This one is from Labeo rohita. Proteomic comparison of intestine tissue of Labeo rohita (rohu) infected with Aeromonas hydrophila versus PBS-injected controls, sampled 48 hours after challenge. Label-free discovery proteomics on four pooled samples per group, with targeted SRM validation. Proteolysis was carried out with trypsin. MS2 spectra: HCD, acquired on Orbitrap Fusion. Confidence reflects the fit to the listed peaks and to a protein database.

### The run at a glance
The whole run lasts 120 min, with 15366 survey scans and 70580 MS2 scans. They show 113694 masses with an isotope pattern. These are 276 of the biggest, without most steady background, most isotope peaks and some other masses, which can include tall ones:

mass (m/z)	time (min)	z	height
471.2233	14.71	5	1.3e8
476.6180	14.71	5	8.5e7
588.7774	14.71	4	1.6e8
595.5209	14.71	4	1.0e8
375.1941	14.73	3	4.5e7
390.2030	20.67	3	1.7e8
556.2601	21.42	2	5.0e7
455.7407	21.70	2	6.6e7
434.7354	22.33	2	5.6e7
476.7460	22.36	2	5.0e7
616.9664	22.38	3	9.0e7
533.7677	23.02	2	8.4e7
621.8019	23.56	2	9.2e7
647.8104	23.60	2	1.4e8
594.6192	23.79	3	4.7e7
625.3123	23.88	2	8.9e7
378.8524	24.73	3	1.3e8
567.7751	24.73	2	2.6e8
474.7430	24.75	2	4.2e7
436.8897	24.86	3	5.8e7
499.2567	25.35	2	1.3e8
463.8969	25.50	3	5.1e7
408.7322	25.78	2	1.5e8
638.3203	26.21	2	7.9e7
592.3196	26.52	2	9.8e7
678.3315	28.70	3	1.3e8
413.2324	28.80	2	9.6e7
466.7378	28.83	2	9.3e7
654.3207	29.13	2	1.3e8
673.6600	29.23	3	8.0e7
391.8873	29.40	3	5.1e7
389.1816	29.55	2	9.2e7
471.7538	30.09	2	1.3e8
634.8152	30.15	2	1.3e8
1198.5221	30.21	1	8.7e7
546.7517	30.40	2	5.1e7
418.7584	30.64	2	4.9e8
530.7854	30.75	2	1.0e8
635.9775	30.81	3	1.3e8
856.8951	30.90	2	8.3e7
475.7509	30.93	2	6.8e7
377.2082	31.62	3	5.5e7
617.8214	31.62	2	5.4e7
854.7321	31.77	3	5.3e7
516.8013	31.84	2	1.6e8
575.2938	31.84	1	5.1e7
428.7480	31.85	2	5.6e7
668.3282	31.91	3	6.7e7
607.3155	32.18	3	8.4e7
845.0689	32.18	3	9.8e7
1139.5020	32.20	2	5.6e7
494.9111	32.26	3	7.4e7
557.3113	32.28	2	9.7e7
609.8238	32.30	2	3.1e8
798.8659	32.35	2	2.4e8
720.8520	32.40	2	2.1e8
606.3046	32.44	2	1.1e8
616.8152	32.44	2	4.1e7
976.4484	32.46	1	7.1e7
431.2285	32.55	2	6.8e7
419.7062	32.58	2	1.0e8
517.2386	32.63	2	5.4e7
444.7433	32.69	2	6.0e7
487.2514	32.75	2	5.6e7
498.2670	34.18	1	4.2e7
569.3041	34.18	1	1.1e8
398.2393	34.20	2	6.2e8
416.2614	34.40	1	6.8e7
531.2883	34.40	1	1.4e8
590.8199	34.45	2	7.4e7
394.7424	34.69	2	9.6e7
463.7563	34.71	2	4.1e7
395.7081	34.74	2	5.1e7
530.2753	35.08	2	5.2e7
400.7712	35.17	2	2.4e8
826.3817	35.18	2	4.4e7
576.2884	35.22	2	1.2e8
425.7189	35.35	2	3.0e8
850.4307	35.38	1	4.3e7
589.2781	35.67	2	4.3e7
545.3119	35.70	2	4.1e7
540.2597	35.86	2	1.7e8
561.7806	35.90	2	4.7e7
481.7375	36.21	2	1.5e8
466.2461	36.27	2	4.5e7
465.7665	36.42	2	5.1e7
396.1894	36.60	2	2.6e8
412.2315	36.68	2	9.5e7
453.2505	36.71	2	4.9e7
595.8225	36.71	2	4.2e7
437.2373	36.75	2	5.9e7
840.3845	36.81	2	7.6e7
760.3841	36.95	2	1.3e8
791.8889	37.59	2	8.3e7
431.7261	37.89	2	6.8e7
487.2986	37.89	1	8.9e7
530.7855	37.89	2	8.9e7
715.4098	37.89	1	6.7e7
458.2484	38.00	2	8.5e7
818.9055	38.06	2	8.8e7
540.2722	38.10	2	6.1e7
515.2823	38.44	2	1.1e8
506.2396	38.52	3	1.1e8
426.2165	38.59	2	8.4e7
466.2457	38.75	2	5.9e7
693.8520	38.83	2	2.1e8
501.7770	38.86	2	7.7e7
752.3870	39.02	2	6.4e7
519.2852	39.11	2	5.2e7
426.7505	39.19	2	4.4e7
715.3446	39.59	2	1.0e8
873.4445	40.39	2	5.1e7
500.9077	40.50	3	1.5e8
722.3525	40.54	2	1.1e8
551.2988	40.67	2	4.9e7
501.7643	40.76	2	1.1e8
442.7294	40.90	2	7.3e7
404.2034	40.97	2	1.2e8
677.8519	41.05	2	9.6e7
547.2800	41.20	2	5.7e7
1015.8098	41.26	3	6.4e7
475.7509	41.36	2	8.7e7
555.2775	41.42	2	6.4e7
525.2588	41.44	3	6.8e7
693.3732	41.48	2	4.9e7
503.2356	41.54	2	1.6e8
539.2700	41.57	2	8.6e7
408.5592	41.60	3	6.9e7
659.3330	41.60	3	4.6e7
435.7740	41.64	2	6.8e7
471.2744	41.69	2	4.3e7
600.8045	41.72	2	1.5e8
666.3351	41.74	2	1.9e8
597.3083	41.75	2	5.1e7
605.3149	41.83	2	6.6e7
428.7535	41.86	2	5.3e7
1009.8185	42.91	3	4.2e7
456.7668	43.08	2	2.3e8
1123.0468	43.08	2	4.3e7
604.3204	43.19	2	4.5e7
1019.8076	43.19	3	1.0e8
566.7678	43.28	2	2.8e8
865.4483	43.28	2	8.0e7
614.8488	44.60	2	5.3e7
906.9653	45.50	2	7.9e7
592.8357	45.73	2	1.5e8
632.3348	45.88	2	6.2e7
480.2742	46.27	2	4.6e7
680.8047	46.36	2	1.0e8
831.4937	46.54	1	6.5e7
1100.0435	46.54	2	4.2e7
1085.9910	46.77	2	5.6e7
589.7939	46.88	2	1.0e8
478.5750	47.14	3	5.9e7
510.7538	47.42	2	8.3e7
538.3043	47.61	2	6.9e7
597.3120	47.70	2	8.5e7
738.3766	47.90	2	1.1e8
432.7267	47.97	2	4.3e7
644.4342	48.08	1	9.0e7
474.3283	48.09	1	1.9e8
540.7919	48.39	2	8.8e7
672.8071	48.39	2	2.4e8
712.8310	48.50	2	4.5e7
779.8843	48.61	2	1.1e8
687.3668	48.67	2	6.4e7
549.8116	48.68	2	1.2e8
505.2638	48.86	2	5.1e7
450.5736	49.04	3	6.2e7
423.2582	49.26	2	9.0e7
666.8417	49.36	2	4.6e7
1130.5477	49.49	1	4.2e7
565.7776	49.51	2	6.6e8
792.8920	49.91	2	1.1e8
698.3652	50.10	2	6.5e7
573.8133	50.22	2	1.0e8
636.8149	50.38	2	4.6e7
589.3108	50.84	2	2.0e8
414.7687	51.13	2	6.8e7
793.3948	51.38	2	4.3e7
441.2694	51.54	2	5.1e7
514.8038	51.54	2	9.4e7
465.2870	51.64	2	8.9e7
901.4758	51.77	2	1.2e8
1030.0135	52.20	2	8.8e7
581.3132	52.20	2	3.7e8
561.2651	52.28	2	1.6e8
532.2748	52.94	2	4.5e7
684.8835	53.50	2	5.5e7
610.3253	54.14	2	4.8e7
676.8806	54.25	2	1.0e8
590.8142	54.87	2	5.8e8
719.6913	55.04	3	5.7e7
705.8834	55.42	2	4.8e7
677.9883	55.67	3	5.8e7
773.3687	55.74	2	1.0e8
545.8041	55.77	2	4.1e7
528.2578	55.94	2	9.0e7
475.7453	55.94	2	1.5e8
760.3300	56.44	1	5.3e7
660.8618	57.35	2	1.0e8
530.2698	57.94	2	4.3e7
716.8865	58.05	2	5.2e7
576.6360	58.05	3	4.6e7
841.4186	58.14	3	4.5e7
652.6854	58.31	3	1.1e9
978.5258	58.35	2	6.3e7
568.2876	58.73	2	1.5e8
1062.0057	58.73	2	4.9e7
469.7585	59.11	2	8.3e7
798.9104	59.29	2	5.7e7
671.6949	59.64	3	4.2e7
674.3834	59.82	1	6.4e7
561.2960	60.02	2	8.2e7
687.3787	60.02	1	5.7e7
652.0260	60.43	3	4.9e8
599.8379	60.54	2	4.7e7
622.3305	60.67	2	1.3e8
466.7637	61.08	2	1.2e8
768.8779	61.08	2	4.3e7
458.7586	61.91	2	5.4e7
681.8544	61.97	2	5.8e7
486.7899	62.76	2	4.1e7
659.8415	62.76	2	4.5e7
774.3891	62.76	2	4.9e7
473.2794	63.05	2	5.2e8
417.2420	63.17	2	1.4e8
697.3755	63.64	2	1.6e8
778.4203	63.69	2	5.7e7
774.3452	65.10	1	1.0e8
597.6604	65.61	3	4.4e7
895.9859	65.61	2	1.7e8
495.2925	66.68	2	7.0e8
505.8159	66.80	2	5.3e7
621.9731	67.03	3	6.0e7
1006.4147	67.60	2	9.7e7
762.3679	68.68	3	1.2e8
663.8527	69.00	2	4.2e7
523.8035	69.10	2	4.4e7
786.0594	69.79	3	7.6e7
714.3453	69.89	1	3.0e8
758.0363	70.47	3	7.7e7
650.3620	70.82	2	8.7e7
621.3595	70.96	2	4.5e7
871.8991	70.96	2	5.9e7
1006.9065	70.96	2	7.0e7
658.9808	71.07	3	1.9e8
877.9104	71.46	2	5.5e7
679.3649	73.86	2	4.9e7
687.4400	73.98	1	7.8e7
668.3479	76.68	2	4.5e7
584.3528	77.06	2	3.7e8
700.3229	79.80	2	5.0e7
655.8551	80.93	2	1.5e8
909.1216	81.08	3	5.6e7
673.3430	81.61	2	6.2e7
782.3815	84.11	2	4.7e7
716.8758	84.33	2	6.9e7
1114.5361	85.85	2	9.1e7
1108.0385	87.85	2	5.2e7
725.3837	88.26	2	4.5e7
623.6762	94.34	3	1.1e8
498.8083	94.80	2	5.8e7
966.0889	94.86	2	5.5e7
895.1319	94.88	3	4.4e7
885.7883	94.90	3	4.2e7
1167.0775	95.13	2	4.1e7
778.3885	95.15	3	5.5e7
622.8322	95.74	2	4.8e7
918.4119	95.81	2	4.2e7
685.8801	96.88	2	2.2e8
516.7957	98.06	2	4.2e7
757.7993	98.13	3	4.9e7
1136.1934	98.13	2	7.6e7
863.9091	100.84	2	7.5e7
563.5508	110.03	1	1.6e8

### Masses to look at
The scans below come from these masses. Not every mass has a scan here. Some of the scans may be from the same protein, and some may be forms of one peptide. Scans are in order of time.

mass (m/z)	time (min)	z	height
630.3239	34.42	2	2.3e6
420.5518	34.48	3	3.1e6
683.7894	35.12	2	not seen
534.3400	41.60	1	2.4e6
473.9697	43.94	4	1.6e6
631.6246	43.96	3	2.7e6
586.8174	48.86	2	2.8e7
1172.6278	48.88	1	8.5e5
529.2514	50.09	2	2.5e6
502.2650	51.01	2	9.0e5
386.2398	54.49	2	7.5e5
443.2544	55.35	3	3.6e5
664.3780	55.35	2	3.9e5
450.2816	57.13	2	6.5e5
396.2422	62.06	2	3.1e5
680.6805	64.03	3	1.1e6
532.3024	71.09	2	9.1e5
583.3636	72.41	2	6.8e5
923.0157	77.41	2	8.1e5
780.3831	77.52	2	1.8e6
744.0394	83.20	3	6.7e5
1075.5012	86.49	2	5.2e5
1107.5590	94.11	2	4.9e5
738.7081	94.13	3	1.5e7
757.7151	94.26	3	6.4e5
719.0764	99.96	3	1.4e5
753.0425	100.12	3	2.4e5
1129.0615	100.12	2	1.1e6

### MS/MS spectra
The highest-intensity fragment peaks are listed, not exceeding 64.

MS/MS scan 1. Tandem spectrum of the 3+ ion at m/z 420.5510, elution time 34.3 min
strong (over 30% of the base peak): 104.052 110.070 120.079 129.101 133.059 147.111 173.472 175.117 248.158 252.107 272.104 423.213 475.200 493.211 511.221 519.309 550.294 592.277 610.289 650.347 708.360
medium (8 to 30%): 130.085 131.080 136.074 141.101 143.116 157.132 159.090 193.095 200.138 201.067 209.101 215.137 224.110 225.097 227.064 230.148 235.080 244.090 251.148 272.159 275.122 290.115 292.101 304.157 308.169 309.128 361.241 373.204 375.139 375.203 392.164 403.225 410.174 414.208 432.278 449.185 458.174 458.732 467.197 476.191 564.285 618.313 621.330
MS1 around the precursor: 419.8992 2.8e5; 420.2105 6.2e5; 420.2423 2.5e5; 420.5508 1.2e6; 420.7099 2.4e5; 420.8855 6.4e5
Best candidate: NHGTTVMSAITK
Confidence: almost certain, 99%
Could also be: nothing close
Annotation:
- y5, 519.309
- y2, 248.158
- b5-18, 493.211
- y6, 650.347
- b2, 252.107
- b5, 511.221
- Imm-H, 110.070
- Imm-M, 104.052
- y1-18, 129.101
- int MSA-18, 272.104
- y1, 147.111
- b6, 610.289
- b6-18, 592.277
- b2-17, 235.080
- b4, 410.174
- b3, 309.128
- y4, 432.278
- y3, 361.241
- int MSA, 290.115
- y2-18, 230.148
- y1-17, 130.085
- int SAI, 272.159
- int IT, 215.137
- a2, 224.110
- b4-18, 392.164
- int SAIT, 373.204
- b3-17, 292.101
Likely co-fragmented peptide: DQVAHSAFVER/3 at m/z 420.21, with y1 175.117, b2 244.090, y2 304.157, y3 403.225, y4 550.294, y5 621.330, y6 708.360

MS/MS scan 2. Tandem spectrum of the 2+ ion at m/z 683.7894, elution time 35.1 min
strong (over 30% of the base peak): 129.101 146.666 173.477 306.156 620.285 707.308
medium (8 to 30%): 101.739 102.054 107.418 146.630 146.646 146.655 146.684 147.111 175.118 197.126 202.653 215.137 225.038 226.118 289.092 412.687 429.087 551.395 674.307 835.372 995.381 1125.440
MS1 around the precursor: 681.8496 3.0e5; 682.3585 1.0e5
Best candidate: ELEC[+57.0215]QSGAADMR
Confidence: highly likely, 90%
Could also be: nothing close
Annotation:
- y7, 707.308
- y2, 306.156
- y6, 620.285
- a2, 215.137
- y1, 175.118
- y8, 835.372
- y9, 995.381
- a1, 102.054

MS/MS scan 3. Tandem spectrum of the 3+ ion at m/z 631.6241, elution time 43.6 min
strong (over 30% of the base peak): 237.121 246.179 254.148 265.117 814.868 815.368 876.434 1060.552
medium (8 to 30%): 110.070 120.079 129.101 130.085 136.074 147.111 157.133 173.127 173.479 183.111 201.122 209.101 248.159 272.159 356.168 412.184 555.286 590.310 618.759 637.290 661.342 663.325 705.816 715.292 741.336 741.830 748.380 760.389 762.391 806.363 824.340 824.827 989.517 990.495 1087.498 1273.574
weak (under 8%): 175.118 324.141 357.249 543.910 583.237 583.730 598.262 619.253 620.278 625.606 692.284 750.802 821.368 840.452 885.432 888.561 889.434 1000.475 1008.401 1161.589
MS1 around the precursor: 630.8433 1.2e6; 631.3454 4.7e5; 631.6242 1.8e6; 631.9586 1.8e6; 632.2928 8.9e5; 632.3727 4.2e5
Best candidate: TYFAHWSDHSAGSAEVK
Confidence: almost certain, 99%
Could also be: nothing close
Annotation:
- a2, 237.121
- y15^2 isotope, 815.368
- y2, 246.179
- b2, 265.117
- y15^2, 814.868
- y1, 147.111
- Imm-H, 110.070
- y1-18, 129.101
- y8, 748.380
- y13^2, 705.816
- y14^2, 741.336
- y12^2, 637.290
- y1-17, 130.085
- int FAH, 356.168
- b3, 412.184
- b6, 806.363
- y12, 1273.574
- Imm-F, 120.079
- y7, 661.342
- b15^2, 824.340
- Imm-Y, 136.074
- y6, 590.310
- int AH, 209.101
- y11, 1087.498
- b13-18^2, 715.292
- y9, 885.432
- y10, 1000.475
- b5, 620.278
- int HW, 324.141
Likely co-fragmented peptide: VTAINVNDSVTK/2 at m/z 630.84, with b2 201.122, y2 248.159, b3 272.159, y6 663.325, y7 762.391, y8 876.434, y9 989.517, y10 1060.552

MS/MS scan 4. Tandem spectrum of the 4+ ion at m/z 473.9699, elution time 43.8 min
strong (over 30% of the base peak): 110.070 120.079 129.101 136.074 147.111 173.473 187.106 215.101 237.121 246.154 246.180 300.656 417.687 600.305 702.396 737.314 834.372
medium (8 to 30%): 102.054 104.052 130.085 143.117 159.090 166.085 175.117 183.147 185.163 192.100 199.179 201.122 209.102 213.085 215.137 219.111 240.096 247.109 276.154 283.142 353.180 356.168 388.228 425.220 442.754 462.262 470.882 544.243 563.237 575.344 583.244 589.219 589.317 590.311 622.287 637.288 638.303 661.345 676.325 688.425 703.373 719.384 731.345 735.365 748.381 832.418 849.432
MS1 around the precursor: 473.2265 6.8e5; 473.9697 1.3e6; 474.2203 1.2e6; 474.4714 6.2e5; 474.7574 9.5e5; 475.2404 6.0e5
The same neutral mass as scan 3, in a different charge state and at about the same time. Shared peaks include that scan's y1, y2, y6, y7, y8 and y12^2.
Best candidate: TYFAHWSDHSAGSAEVK
Confidence: highly likely, 90%
Could also be: nothing close
Annotation:
- a2, 237.121
- Imm-H, 110.070
- Imm-Y, 136.074
- Imm-F, 120.079
- y1-18, 129.101
- y1, 147.111
- y2, 246.180
- y8-17, 731.345
- b2-18, 247.109
- y1-17, 130.085
- int FAH, 356.168
- y6, 590.311
- y8, 748.381
- y7, 661.345
- y12^2, 637.288
- y13^3, 470.882
- Imm-W, 159.090
- y11^2, 544.243
- Imm-E, 102.054

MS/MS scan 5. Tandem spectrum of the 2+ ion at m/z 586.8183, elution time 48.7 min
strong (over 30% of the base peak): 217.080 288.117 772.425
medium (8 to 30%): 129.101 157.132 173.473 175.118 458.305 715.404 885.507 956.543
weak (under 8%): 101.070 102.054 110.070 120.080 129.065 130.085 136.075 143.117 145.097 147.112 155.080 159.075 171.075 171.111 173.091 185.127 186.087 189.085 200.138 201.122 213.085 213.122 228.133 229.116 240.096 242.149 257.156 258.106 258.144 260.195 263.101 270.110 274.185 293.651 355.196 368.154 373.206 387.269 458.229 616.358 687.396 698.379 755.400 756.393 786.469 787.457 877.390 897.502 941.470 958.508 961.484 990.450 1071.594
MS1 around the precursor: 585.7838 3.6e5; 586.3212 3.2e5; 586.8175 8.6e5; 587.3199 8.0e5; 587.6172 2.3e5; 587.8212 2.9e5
Best candidate: TDAIGQEALVR
Confidence: almost certain, 99%
Could also be: nothing close
Annotation:
- y7, 772.425
- b3, 288.117
- b2, 217.080
- y8, 885.507
- y9, 956.543
- y1, 175.118
- y6, 715.404
- y4, 458.305
- int AI-28, 157.132
- a2, 189.085
- y7-17, 755.400
- int QE-18, 240.096
- y2, 274.185
- int AI, 185.127
- y3, 387.269
- Imm-Q, 101.070
- Imm-E, 102.054
- int GQ, 186.087
- int AIG, 242.149
- int IG-28, 143.117
- int IG, 171.111
- y6-17, 698.379
- b3-18, 270.110
- int QE, 258.106
- y2-17, 257.156

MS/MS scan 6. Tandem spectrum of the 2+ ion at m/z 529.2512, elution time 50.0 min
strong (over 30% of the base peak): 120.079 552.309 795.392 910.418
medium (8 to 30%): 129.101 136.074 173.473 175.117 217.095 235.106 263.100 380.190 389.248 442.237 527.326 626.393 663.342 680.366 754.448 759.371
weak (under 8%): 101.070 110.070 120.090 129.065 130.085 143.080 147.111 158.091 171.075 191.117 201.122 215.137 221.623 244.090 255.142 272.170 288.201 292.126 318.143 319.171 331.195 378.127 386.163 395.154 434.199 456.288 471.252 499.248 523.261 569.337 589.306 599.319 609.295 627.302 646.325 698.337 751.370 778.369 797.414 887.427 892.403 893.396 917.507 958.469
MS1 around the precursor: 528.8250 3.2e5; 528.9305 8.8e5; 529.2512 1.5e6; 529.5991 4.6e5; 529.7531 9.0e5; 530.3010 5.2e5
Best candidate: FDDQYTLR
Confidence: almost certain, 99%
Could also be: nothing close
Annotation:
- Imm-F, 120.079
- y6, 795.392
- y7, 910.418
- y4, 552.309
- a2, 235.106
- y5, 680.366
- b2, 263.100
- Imm-Y, 136.074
- y1, 175.117
- y3, 389.248
- y5-17, 663.342
- b3, 378.127
- Imm-Q, 101.070
- int QY, 292.126
- int DQ, 244.090
- y2, 288.201
- y7-17, 893.396
- int TL, 215.137
- y6-17, 778.369
- y7-18, 892.403
- y1-17, 158.091

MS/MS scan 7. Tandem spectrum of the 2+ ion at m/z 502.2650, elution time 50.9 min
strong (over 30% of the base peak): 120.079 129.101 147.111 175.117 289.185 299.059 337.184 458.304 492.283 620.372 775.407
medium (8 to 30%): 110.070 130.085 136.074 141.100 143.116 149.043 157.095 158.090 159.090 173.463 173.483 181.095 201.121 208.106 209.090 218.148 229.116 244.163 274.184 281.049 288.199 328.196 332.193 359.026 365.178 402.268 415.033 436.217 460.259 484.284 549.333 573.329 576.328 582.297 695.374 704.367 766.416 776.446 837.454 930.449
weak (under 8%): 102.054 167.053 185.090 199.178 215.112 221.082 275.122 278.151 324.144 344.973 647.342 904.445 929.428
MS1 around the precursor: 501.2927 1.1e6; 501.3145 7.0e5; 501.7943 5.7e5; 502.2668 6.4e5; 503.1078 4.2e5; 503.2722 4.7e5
Best candidate: VEAMLADVR
Confidence: highly likely, 90%
Could also be: nothing close
Annotation:
- y1, 175.117
- y7, 775.407
- a2, 201.121
- y2, 274.184
- b2, 229.116
- y1-17, 158.090
- y6, 704.367
- y5, 573.329
- y8, 904.445
- Imm-E, 102.054
Likely co-fragmented peptide: QPGVAFIAAK/2 at m/z 501.29, with y1 147.111, y2 218.148, y3 289.185, y4 402.268, y5 549.333, y6 620.372

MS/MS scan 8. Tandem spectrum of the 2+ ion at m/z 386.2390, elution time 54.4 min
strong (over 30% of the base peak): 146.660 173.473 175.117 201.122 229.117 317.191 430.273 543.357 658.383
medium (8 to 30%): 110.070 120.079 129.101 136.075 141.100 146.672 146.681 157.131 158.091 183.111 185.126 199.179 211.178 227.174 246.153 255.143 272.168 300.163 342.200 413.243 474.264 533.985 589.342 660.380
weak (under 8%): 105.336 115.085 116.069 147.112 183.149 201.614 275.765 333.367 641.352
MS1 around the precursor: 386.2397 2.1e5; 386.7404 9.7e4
Best candidate: IDLLAAR
Confidence: almost certain, 98%
Could also be: nothing close
Annotation:
- y6, 658.383
- y5, 543.357
- y1, 175.117
- y3, 317.191
- y4, 430.273
- b2, 229.117
- a2, 201.122
- y3-17, 300.163
- y1-17, 158.091
- b3, 342.200
- int LL-28, 199.179
- int LA-28, 157.131
- int LL, 227.174
- y2, 246.153
- y4-17, 413.243
- int LA, 185.126
- y6-17, 641.352

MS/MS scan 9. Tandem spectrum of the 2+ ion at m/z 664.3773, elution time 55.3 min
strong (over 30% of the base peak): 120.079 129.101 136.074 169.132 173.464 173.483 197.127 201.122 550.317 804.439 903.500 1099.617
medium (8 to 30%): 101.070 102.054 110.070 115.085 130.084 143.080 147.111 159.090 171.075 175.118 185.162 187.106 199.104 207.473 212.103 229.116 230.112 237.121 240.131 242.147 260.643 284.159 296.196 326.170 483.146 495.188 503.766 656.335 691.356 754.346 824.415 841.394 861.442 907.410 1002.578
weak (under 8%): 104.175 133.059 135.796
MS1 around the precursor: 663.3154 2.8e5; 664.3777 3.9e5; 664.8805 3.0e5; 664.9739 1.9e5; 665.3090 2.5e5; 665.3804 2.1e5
Best candidate: DLPVVLEETGKK
Confidence: almost certain, 99%
Could also be: nothing close
Annotation:
- y10^2, 550.317
- a2, 201.122
- y8, 903.500
- y1-18, 129.101
- y10, 1099.617
- y7, 804.439
- y1, 147.111
- b3, 326.170
- y9, 1002.578
- int PVV, 296.196
- y6, 691.356
- y1-17, 130.084
- b2, 229.116
- Imm-E, 102.054

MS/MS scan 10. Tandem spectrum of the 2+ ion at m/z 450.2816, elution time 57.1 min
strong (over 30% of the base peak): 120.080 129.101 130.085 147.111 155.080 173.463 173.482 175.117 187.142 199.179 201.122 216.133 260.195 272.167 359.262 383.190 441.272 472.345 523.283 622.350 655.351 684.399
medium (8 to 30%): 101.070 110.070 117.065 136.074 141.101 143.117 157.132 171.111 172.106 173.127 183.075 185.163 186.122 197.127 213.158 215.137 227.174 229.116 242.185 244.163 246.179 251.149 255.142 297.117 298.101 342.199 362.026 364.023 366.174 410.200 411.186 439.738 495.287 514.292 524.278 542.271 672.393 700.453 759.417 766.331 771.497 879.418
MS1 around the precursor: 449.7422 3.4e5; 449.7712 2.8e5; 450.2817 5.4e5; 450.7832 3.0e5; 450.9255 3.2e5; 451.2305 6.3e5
Best candidate: QADILVLK
Confidence: almost certain, 99%
Could also be: nothing close
Annotation:
- y1, 147.111
- y2, 260.195
- y1-18, 129.101
- parent-18^2, 441.272
- y4, 472.345
- b5-18, 523.283
- y1-17, 130.085
- b6-18, 622.350
- y3, 359.262
- b4-17, 411.186
- b4-18, 410.200
- y6, 700.453
- int DIL, 342.199
- b2-17, 183.075
- b3-18, 297.117
- y2-18, 242.185
- a2, 172.106
- y7, 771.497
- a1, 101.070
- b3-17, 298.101

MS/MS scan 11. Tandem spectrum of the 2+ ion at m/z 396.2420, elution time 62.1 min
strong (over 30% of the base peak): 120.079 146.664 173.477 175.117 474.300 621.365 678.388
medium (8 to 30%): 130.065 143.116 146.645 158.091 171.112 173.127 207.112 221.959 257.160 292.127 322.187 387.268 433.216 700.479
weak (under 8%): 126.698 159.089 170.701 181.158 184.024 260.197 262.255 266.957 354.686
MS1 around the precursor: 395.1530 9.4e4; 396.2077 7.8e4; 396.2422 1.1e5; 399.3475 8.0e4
Best candidate: LGFSLVR
Confidence: almost certain, 99%
Could also be: nothing close
Annotation:
- y6, 678.388
- Imm-F, 120.079
- y4, 474.300
- y1, 175.117
- y5, 621.365
- a2, 143.116
- b2, 171.112
- y1-17, 158.091
- y3, 387.268
- int GFS, 292.127
- y2-17, 257.160

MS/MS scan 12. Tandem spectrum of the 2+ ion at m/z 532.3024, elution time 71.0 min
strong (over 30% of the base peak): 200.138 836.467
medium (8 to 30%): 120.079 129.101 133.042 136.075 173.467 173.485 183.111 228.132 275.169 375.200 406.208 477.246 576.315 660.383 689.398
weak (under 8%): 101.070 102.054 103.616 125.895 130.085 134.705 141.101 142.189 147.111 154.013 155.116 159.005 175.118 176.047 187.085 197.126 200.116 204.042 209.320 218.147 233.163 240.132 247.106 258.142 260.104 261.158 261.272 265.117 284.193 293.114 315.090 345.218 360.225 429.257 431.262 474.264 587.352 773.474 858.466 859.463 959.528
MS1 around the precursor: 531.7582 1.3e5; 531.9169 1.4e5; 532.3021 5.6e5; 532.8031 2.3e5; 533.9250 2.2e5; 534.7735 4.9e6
Best candidate: NIFLVAMQK
Confidence: almost certain, 99%
Could also be: nothing close
Annotation:
- a2, 200.138
- y7, 836.467
- b2, 228.132
- y4, 477.246
- y5, 576.315
- y6, 689.398
- Imm-F, 120.079
- y3, 406.208
- b3, 375.200
- y1-18, 129.101
- y2, 275.169
- int IF-28, 233.163
- b5, 587.352
- int IF, 261.158
- int FLV, 360.225
- y1, 147.111
- y2-17, 258.142
- int FLVA, 431.262
- int LVA, 284.193
- Imm-Q, 101.070
- int MQ, 260.104
- y1-17, 130.085

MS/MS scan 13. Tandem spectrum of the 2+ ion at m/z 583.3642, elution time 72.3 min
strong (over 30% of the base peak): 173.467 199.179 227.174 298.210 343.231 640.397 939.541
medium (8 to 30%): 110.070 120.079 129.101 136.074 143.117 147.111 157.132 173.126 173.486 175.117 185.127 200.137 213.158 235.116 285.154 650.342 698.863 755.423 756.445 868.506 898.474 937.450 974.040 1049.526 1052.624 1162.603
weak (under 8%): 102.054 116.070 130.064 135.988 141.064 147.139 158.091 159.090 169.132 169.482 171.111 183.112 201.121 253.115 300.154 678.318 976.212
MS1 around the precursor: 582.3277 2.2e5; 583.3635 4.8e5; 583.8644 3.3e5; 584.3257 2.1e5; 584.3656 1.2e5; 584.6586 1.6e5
Best candidate: ILAIDPSLPVK
Confidence: almost certain, 99%
Could also be: nothing close
Annotation:
- a2, 199.179
- y9, 939.541
- y6, 640.397
- b2, 227.174
- y3, 343.231
- b3, 298.210
- y7, 755.423
- y8, 868.506
- y1-18, 129.101
- int LA-28, 157.132
- y1, 147.111
- y10, 1052.624
- int LA, 185.127
- int SL-28, 173.126
- int SL, 201.121
- int AID, 300.154
- int SL-18, 183.112

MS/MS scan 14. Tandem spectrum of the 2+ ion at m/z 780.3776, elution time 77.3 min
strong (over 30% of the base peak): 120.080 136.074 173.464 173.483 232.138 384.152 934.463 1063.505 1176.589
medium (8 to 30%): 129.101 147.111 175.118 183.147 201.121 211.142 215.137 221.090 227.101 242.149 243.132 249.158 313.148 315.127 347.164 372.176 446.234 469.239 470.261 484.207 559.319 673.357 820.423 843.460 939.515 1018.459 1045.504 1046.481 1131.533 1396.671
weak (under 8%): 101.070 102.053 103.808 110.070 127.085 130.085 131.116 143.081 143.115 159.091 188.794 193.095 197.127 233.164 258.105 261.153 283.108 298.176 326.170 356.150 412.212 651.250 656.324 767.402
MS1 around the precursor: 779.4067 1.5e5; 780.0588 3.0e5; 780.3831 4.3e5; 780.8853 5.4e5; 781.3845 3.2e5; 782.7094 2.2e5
Best candidate: YGYIENFNLVDGR
Confidence: almost certain, 99%
Could also be: nothing close
Annotation:
- Imm-Y, 136.074
- y9, 1063.505
- y8, 934.463
- b3, 384.152
- Imm-F, 120.080
- y2, 232.138
- y10, 1176.589
- y6, 673.357
- int IE, 243.132
- y7, 820.423
- y1, 175.118
- y3, 347.164
- b2, 221.090
- y9-17, 1046.481
- y12, 1396.671
- int IE-28, 215.137
- y4, 446.234
- y9-18, 1045.504
- y5, 559.319
- y6-17, 656.324
- a2, 193.095
- Imm-E, 102.053

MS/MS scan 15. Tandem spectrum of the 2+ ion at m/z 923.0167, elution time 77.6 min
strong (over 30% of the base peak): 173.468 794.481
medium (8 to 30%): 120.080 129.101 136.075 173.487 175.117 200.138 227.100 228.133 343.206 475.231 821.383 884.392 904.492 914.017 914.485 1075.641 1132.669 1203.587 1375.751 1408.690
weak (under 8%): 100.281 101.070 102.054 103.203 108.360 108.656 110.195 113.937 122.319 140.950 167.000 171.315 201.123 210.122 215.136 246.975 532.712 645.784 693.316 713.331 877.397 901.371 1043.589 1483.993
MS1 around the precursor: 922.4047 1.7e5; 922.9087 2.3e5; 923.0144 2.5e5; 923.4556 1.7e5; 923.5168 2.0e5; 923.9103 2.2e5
Best candidate: QVLEGGEGPALPAALVAPR
Confidence: highly likely, 90%
Could also be: nothing close
Annotation:
- y8, 794.481
- y12, 1132.669
- y15, 1375.751
- b2, 228.133
- a2, 200.138
- y11, 1075.641
- parent-17^2, 914.485
- y3, 343.206
- y1, 175.117
- b7, 713.331
- b2-18, 210.122
- a1, 101.070
- Imm-E, 102.054

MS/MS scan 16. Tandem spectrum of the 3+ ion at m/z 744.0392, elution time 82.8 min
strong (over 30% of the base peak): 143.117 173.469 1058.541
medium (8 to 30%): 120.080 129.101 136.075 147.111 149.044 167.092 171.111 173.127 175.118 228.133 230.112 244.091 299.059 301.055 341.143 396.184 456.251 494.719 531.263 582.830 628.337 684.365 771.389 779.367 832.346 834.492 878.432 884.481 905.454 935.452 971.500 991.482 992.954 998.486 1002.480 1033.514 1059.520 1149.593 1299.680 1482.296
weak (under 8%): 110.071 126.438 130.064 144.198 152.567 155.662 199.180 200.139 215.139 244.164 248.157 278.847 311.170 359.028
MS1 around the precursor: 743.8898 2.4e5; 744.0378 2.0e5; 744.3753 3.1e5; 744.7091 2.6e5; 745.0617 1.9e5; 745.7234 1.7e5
Best candidate: AVGNM[+15.9949]DDLVGALSSLSDLHATK
Confidence: almost certain, 99%
Could also be: nothing close
Annotation:
- y10, 1058.541
- a2, 143.117
- y7, 771.389
- y9, 971.500
- y13, 1299.680
- b2, 171.111
- b8, 832.346
- y8, 884.481
- y1, 147.111
- b3, 228.133
- y6, 684.365
- y4, 456.251
- y1-18, 129.101
- y2, 248.157
- a3, 200.139
- Imm-H, 110.071

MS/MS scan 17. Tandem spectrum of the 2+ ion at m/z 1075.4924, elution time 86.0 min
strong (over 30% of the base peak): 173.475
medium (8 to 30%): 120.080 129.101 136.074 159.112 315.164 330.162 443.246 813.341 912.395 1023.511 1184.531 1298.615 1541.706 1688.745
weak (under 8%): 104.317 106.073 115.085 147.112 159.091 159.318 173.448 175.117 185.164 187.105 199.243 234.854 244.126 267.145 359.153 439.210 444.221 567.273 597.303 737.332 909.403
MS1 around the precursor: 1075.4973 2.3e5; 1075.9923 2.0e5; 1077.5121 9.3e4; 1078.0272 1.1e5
Best candidate: SVGAFFDENGTLVMDQYEK
Confidence: almost certain, 99%
Could also be: nothing close
Annotation:
- y6, 813.341
- Imm-F, 120.080
- y7, 912.395
- y1-18, 129.101
- b4, 315.164
- a2, 159.112
- Imm-Y, 136.074
- y14, 1688.745
- y4, 567.273
- y1, 147.112
- b3, 244.126
- y15-18^2, 909.403
- b5-18, 444.221
- b2, 187.105
- y3, 439.210

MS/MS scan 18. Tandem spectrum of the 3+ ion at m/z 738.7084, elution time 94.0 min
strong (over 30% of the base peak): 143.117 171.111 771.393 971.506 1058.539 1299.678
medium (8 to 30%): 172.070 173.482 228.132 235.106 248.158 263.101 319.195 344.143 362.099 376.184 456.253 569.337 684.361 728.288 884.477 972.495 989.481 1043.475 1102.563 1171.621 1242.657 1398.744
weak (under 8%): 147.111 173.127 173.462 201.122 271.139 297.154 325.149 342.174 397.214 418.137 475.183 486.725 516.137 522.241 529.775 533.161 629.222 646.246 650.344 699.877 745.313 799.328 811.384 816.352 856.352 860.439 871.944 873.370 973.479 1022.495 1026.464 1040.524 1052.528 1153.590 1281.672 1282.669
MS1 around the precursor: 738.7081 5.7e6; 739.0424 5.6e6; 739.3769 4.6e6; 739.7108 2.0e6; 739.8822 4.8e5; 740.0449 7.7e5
Compared with scan 16, the neutral mass is about 15.99 Da lighter. Shared peaks include that scan's y2, y4, y6, y7, y8, y9, y10 and y13. Moved by the same mass: that scan's b8 to 816.352.
Best candidate: AVGNMDDLVGALSSLSDLHATK
Confidence: almost certain, 99%
Could also be: nothing close
Annotation:
- a2, 143.117
- y10, 1058.539
- y13, 1299.678
- y7, 771.393
- b2, 171.111
- y9, 971.506
- y11, 1171.621
- y4, 456.253
- y8, 884.477
- y5, 569.337
- y14, 1398.744
- y3, 319.195
- b3, 228.132
- y6, 684.361
- int DDL, 344.143
- int GN, 172.070
- b11, 1043.475
- int MDD, 362.099
- y12, 1242.657
- y2, 248.158
- y13^2, 650.344
- b8, 816.352
- y20^2, 1022.495
- y14^2, 699.877
- b8-17, 799.328
- y10^2, 529.775
- int LS, 201.122
- b4, 342.174
- y10-18, 1040.524
- y13-18 isotope, 1282.669
- y13-18, 1281.672
- int MDDL, 475.183
- y1, 147.111
- int LS-28, 173.127
- b4-17, 325.149
- int VGN, 271.139
- int GNMD, 418.137
Likely co-fragmented peptide: DFLLEDTVEQLR/2 at m/z 739.38, with b2 263.101, b3 376.184, y7 860.439, y8 989.481, y9 1102.563

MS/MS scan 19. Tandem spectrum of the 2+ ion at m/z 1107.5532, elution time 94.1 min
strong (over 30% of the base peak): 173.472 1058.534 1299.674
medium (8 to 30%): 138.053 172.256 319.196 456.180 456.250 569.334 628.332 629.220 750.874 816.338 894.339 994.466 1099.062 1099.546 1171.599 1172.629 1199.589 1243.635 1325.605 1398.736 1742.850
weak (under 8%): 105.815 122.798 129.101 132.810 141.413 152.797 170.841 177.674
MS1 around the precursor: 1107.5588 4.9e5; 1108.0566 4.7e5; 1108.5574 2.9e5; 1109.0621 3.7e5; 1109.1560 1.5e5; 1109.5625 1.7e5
Same neutral mass as scan 18, at another charge and at about the same time. Shared peaks include scan 18's b8, y3, y4, y5, y10, y13 and y14.
Best candidate: AVGNMDDLVGALSSLSDLHATK
Confidence: highly likely, 90%
Could also be: nothing close
Annotation:
- y13, 1299.674
- y10, 1058.534
- y14, 1398.736
- b8, 816.338
- y5, 569.334
- y4, 456.250
- y3, 319.196
- y1-18, 129.101

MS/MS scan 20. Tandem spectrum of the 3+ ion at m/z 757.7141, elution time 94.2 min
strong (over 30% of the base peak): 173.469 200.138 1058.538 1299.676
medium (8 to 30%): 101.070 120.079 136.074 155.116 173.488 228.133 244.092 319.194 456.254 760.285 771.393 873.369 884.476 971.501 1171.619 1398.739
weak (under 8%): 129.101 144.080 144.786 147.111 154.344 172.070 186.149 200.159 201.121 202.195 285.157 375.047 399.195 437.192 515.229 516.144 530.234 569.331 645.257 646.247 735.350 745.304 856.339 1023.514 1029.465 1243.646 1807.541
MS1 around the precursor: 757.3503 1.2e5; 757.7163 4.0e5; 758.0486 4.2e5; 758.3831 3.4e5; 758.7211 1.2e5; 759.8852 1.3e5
Compared with scan 18, the neutral mass is about 57.02 Da heavier. Shared peaks include that scan's y5, y7, y8, y9, y10, y11, y13 and y14. Shifted by that mass: that scan's b2 to 228.133, b4 to 399.195, b8 to 873.369.
Best candidate: [+57.0215]-AVGNMDDLVGALSSLSDLHATK
Confidence: more likely than not, 75%
Could also be: nothing close
Annotation:
- a2, 200.138
- y13, 1299.676
- y10, 1058.538
- a1, 101.070
- y9, 971.501
- y11, 1171.619
- b2, 228.133
- y7, 771.393
- b7, 760.285
- y8, 884.476
- b8, 873.369
- y4, 456.254
- y14, 1398.739
- y3, 319.194
- b10, 1029.465
- b5, 530.234
- y5, 569.331
- int LS, 201.121
- y1-18, 129.101
- b8-17, 856.339
- y1, 147.111
- b4, 399.195
- int GN, 172.070
- b6, 645.257

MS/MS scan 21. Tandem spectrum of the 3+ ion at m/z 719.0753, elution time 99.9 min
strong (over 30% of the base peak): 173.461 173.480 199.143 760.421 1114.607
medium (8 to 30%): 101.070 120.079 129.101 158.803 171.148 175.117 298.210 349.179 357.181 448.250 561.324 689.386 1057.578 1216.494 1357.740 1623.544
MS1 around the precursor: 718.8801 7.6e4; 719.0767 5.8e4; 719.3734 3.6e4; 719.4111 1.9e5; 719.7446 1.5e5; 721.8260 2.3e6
Best candidate: VVVFPSVAELGPSLAQLVSSR
Confidence: highly likely, 90%
Could also be: nothing close
Annotation:
- y7, 760.421
- b2, 199.143
- y11, 1114.607
- a2, 171.148
- y10, 1057.578
- b3, 298.210
- y3, 349.179
- y5, 561.324
- Imm-F, 120.079
- y4, 448.250
- y6, 689.386
- y1, 175.117
- Imm-Q, 101.070

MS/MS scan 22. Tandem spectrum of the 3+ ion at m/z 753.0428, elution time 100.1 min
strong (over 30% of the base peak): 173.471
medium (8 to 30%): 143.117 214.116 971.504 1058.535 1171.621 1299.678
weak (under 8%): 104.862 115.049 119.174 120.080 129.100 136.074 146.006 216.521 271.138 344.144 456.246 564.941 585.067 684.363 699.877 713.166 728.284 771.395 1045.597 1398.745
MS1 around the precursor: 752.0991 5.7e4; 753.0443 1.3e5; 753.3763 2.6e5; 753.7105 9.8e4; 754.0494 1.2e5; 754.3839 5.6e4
Best candidate: [+43.0058]-AVGNMDDLVGALSSLSDLHATK
Confidence: about even, 40%
Could also be: nothing close
Annotation:
- y13, 1299.678
- y10, 1058.535
- y11, 1171.621
- y9, 971.504
- b2, 214.116
- b3, 271.138
- y6, 684.363
- y7, 771.395
- y14^2, 699.877
- int DDL, 344.144
- y14, 1398.745
- b1, 115.049
- y1-18, 129.100

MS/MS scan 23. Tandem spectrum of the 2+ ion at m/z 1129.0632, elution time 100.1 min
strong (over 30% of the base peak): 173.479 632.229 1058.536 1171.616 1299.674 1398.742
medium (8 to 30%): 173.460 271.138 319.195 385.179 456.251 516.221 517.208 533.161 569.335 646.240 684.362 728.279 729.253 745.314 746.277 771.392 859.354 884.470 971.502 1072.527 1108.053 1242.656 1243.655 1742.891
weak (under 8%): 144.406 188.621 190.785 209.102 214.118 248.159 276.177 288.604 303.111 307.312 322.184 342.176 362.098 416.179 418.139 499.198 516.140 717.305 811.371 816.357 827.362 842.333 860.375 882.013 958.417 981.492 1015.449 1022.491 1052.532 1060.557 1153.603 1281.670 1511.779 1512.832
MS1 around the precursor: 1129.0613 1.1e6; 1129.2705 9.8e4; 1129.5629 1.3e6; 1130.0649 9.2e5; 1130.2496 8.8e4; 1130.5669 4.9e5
Compared with scan 18, the neutral mass is about 43.01 Da heavier. Recurring here: that scan's y8, y9, y10, y11, y12, y13, y14 and y20^2. Moved by the same mass: that scan's b2 to 214.118, b3 to 271.138, b4 to 385.179, b8 to 859.354.
Best candidate: [+43.0058]-AVGNMDDLVGALSSLSDLHATK
Confidence: highly likely, 85%
Could also be: nothing close
Annotation:
- y13, 1299.674
- y10, 1058.536
- y14, 1398.742
- y11, 1171.616
- b3, 271.138
- y5, 569.335
- y4, 456.251
- b5, 516.221
- y9, 971.502
- y12 isotope, 1243.655
- y7, 771.392
- y12, 1242.656
- b4, 385.179
- y3, 319.195
- b7, 746.277
- y6, 684.362
- b8, 859.354
- y8, 884.470
- b7-17, 729.253
- y13-18, 1281.670
- b2, 214.118
- b5-17, 499.198
- b8-17, 842.333
- b9, 958.417
- y11-18, 1153.603
- b10, 1015.449
- y20^2, 1022.491
- int MDD, 362.098
- int LHA, 322.184
- y2, 248.159
- int HA, 209.102
- int GNM, 303.111

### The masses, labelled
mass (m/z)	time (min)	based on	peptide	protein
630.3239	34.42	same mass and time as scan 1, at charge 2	NHGTTVMSAITK	Hemoglobin subunit alpha-like protein (A0A498NG19) (or a close relative)
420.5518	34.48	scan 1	NHGTTVMSAITK	Hemoglobin subunit alpha-like protein (A0A498NG19) (or a close relative)
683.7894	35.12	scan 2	ELEC[+57.0215]QSGAADMR	CDK5 regulatory subunit-associated 3 (A0A498LSG3)
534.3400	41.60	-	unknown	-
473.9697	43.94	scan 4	TYFAHWSDHSAGSAEVK	Hemoglobin subunit alpha-like protein (A0A498NG19) (or a close relative)
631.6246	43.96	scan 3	TYFAHWSDHSAGSAEVK	Hemoglobin subunit alpha-like protein (A0A498NG19) (or a close relative)
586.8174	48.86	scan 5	TDAIGQEALVR	Hemoglobin subunit alpha-like protein (A0A498NG19) (or a close relative)
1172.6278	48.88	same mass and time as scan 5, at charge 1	TDAIGQEALVR	Hemoglobin subunit alpha-like protein (A0A498NG19) (or a close relative)
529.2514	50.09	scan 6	FDDQYTLR	Signal peptidase complex subunit 2 (A0ABQ8M130)
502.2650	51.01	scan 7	VEAMLADVR	CDK5 regulatory subunit-associated 3 (A0A498LSG3)
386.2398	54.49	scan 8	IDLLAAR	CDK5 regulatory subunit-associated 3 (A0A498LSG3)
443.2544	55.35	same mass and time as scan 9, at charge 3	DLPVVLEETGKK	CDK5 regulatory subunit-associated 3 (A0A498LSG3)
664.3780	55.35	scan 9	DLPVVLEETGKK	CDK5 regulatory subunit-associated 3 (A0A498LSG3)
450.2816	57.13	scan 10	QADILVLK	CDK5 regulatory subunit-associated 3 (A0A498LSG3)
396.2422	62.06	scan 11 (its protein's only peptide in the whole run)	LGFSLVR	Brefeldin A-inhibited guanine nucleotide-exchange protein 1 (A0ABQ8LEB2) (rests on one peptide)
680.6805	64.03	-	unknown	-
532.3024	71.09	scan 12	NIFLVAMQK	Signal peptidase complex subunit 2 (A0ABQ8M130)
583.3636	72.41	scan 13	ILAIDPSLPVK	6-phosphogluconolactonase (A0A498N6Z6)
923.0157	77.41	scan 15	QVLEGGEGPALPAALVAPR	6-phosphogluconolactonase (A0A498N6Z6)
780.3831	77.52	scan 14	YGYIENFNLVDGR	Signal peptidase complex subunit 2 (A0ABQ8M130)
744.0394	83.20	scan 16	AVGNM[+15.9949]DDLVGALSSLSDLHATK	Hemoglobin subunit alpha-like protein (A0A498NG19) (or a close relative)
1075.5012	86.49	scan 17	SVGAFFDENGTLVMDQYEK	Signal peptidase complex subunit 2 (A0ABQ8M130)
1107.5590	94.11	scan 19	AVGNMDDLVGALSSLSDLHATK	Hemoglobin subunit alpha-like protein (A0A498NG19) (or a close relative)
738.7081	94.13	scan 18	AVGNMDDLVGALSSLSDLHATK	Hemoglobin subunit alpha-like protein (A0A498NG19) (or a close relative)
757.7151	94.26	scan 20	[+57.0215]-AVGNMDDLVGALSSLSDLHATK (uncertain)	Hemoglobin subunit alpha-like protein (A0A498NG19) (or a close relative), if the peptide is right
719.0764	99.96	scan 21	VVVFPSVAELGPSLAQLVSSR	6-phosphogluconolactonase (A0A498N6Z6)
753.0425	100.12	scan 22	[+43.0058]-AVGNMDDLVGALSSLSDLHATK (only a guess)	Hemoglobin subunit alpha-like protein (A0A498NG19) (or a close relative), if the peptide is right
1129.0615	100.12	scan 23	[+43.0058]-AVGNMDDLVGALSSLSDLHATK	Hemoglobin subunit alpha-like protein (A0A498NG19) (or a close relative)

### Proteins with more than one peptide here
- Scans 1, 3, 4, 5, 16, 18, 19 and 23: 4 peptides of Hemoglobin subunit alpha-like protein (ROHU_017593, A0A498NG19). These scans cover residues 22-32 and 42-92 of its 143 residues. Scans 20 and 22 may belong here too.
- Scans 2, 7, 8, 9 and 10: 5 peptides of CDK5 regulatory subunit-associated 3 (ROHU_031331, A0A498LSG3). These scans cover residues 330-341, 368-379, 580-588, 625-632 and 654-660 of its 688 residues.
- Scans 6, 12, 14 and 17: 4 peptides of Signal peptidase complex subunit 2 (H4Q32_012720, A0ABQ8M130). These scans cover residues 664-676, 730-738, 758-765 and 784-802 of its 818 residues.
- Scans 13, 15 and 21: 3 peptides of 6-phosphogluconolactonase (ROHU_020051, A0A498N6Z6). These scans cover residues 6-26, 102-112 and 206-224 of its 253 residues.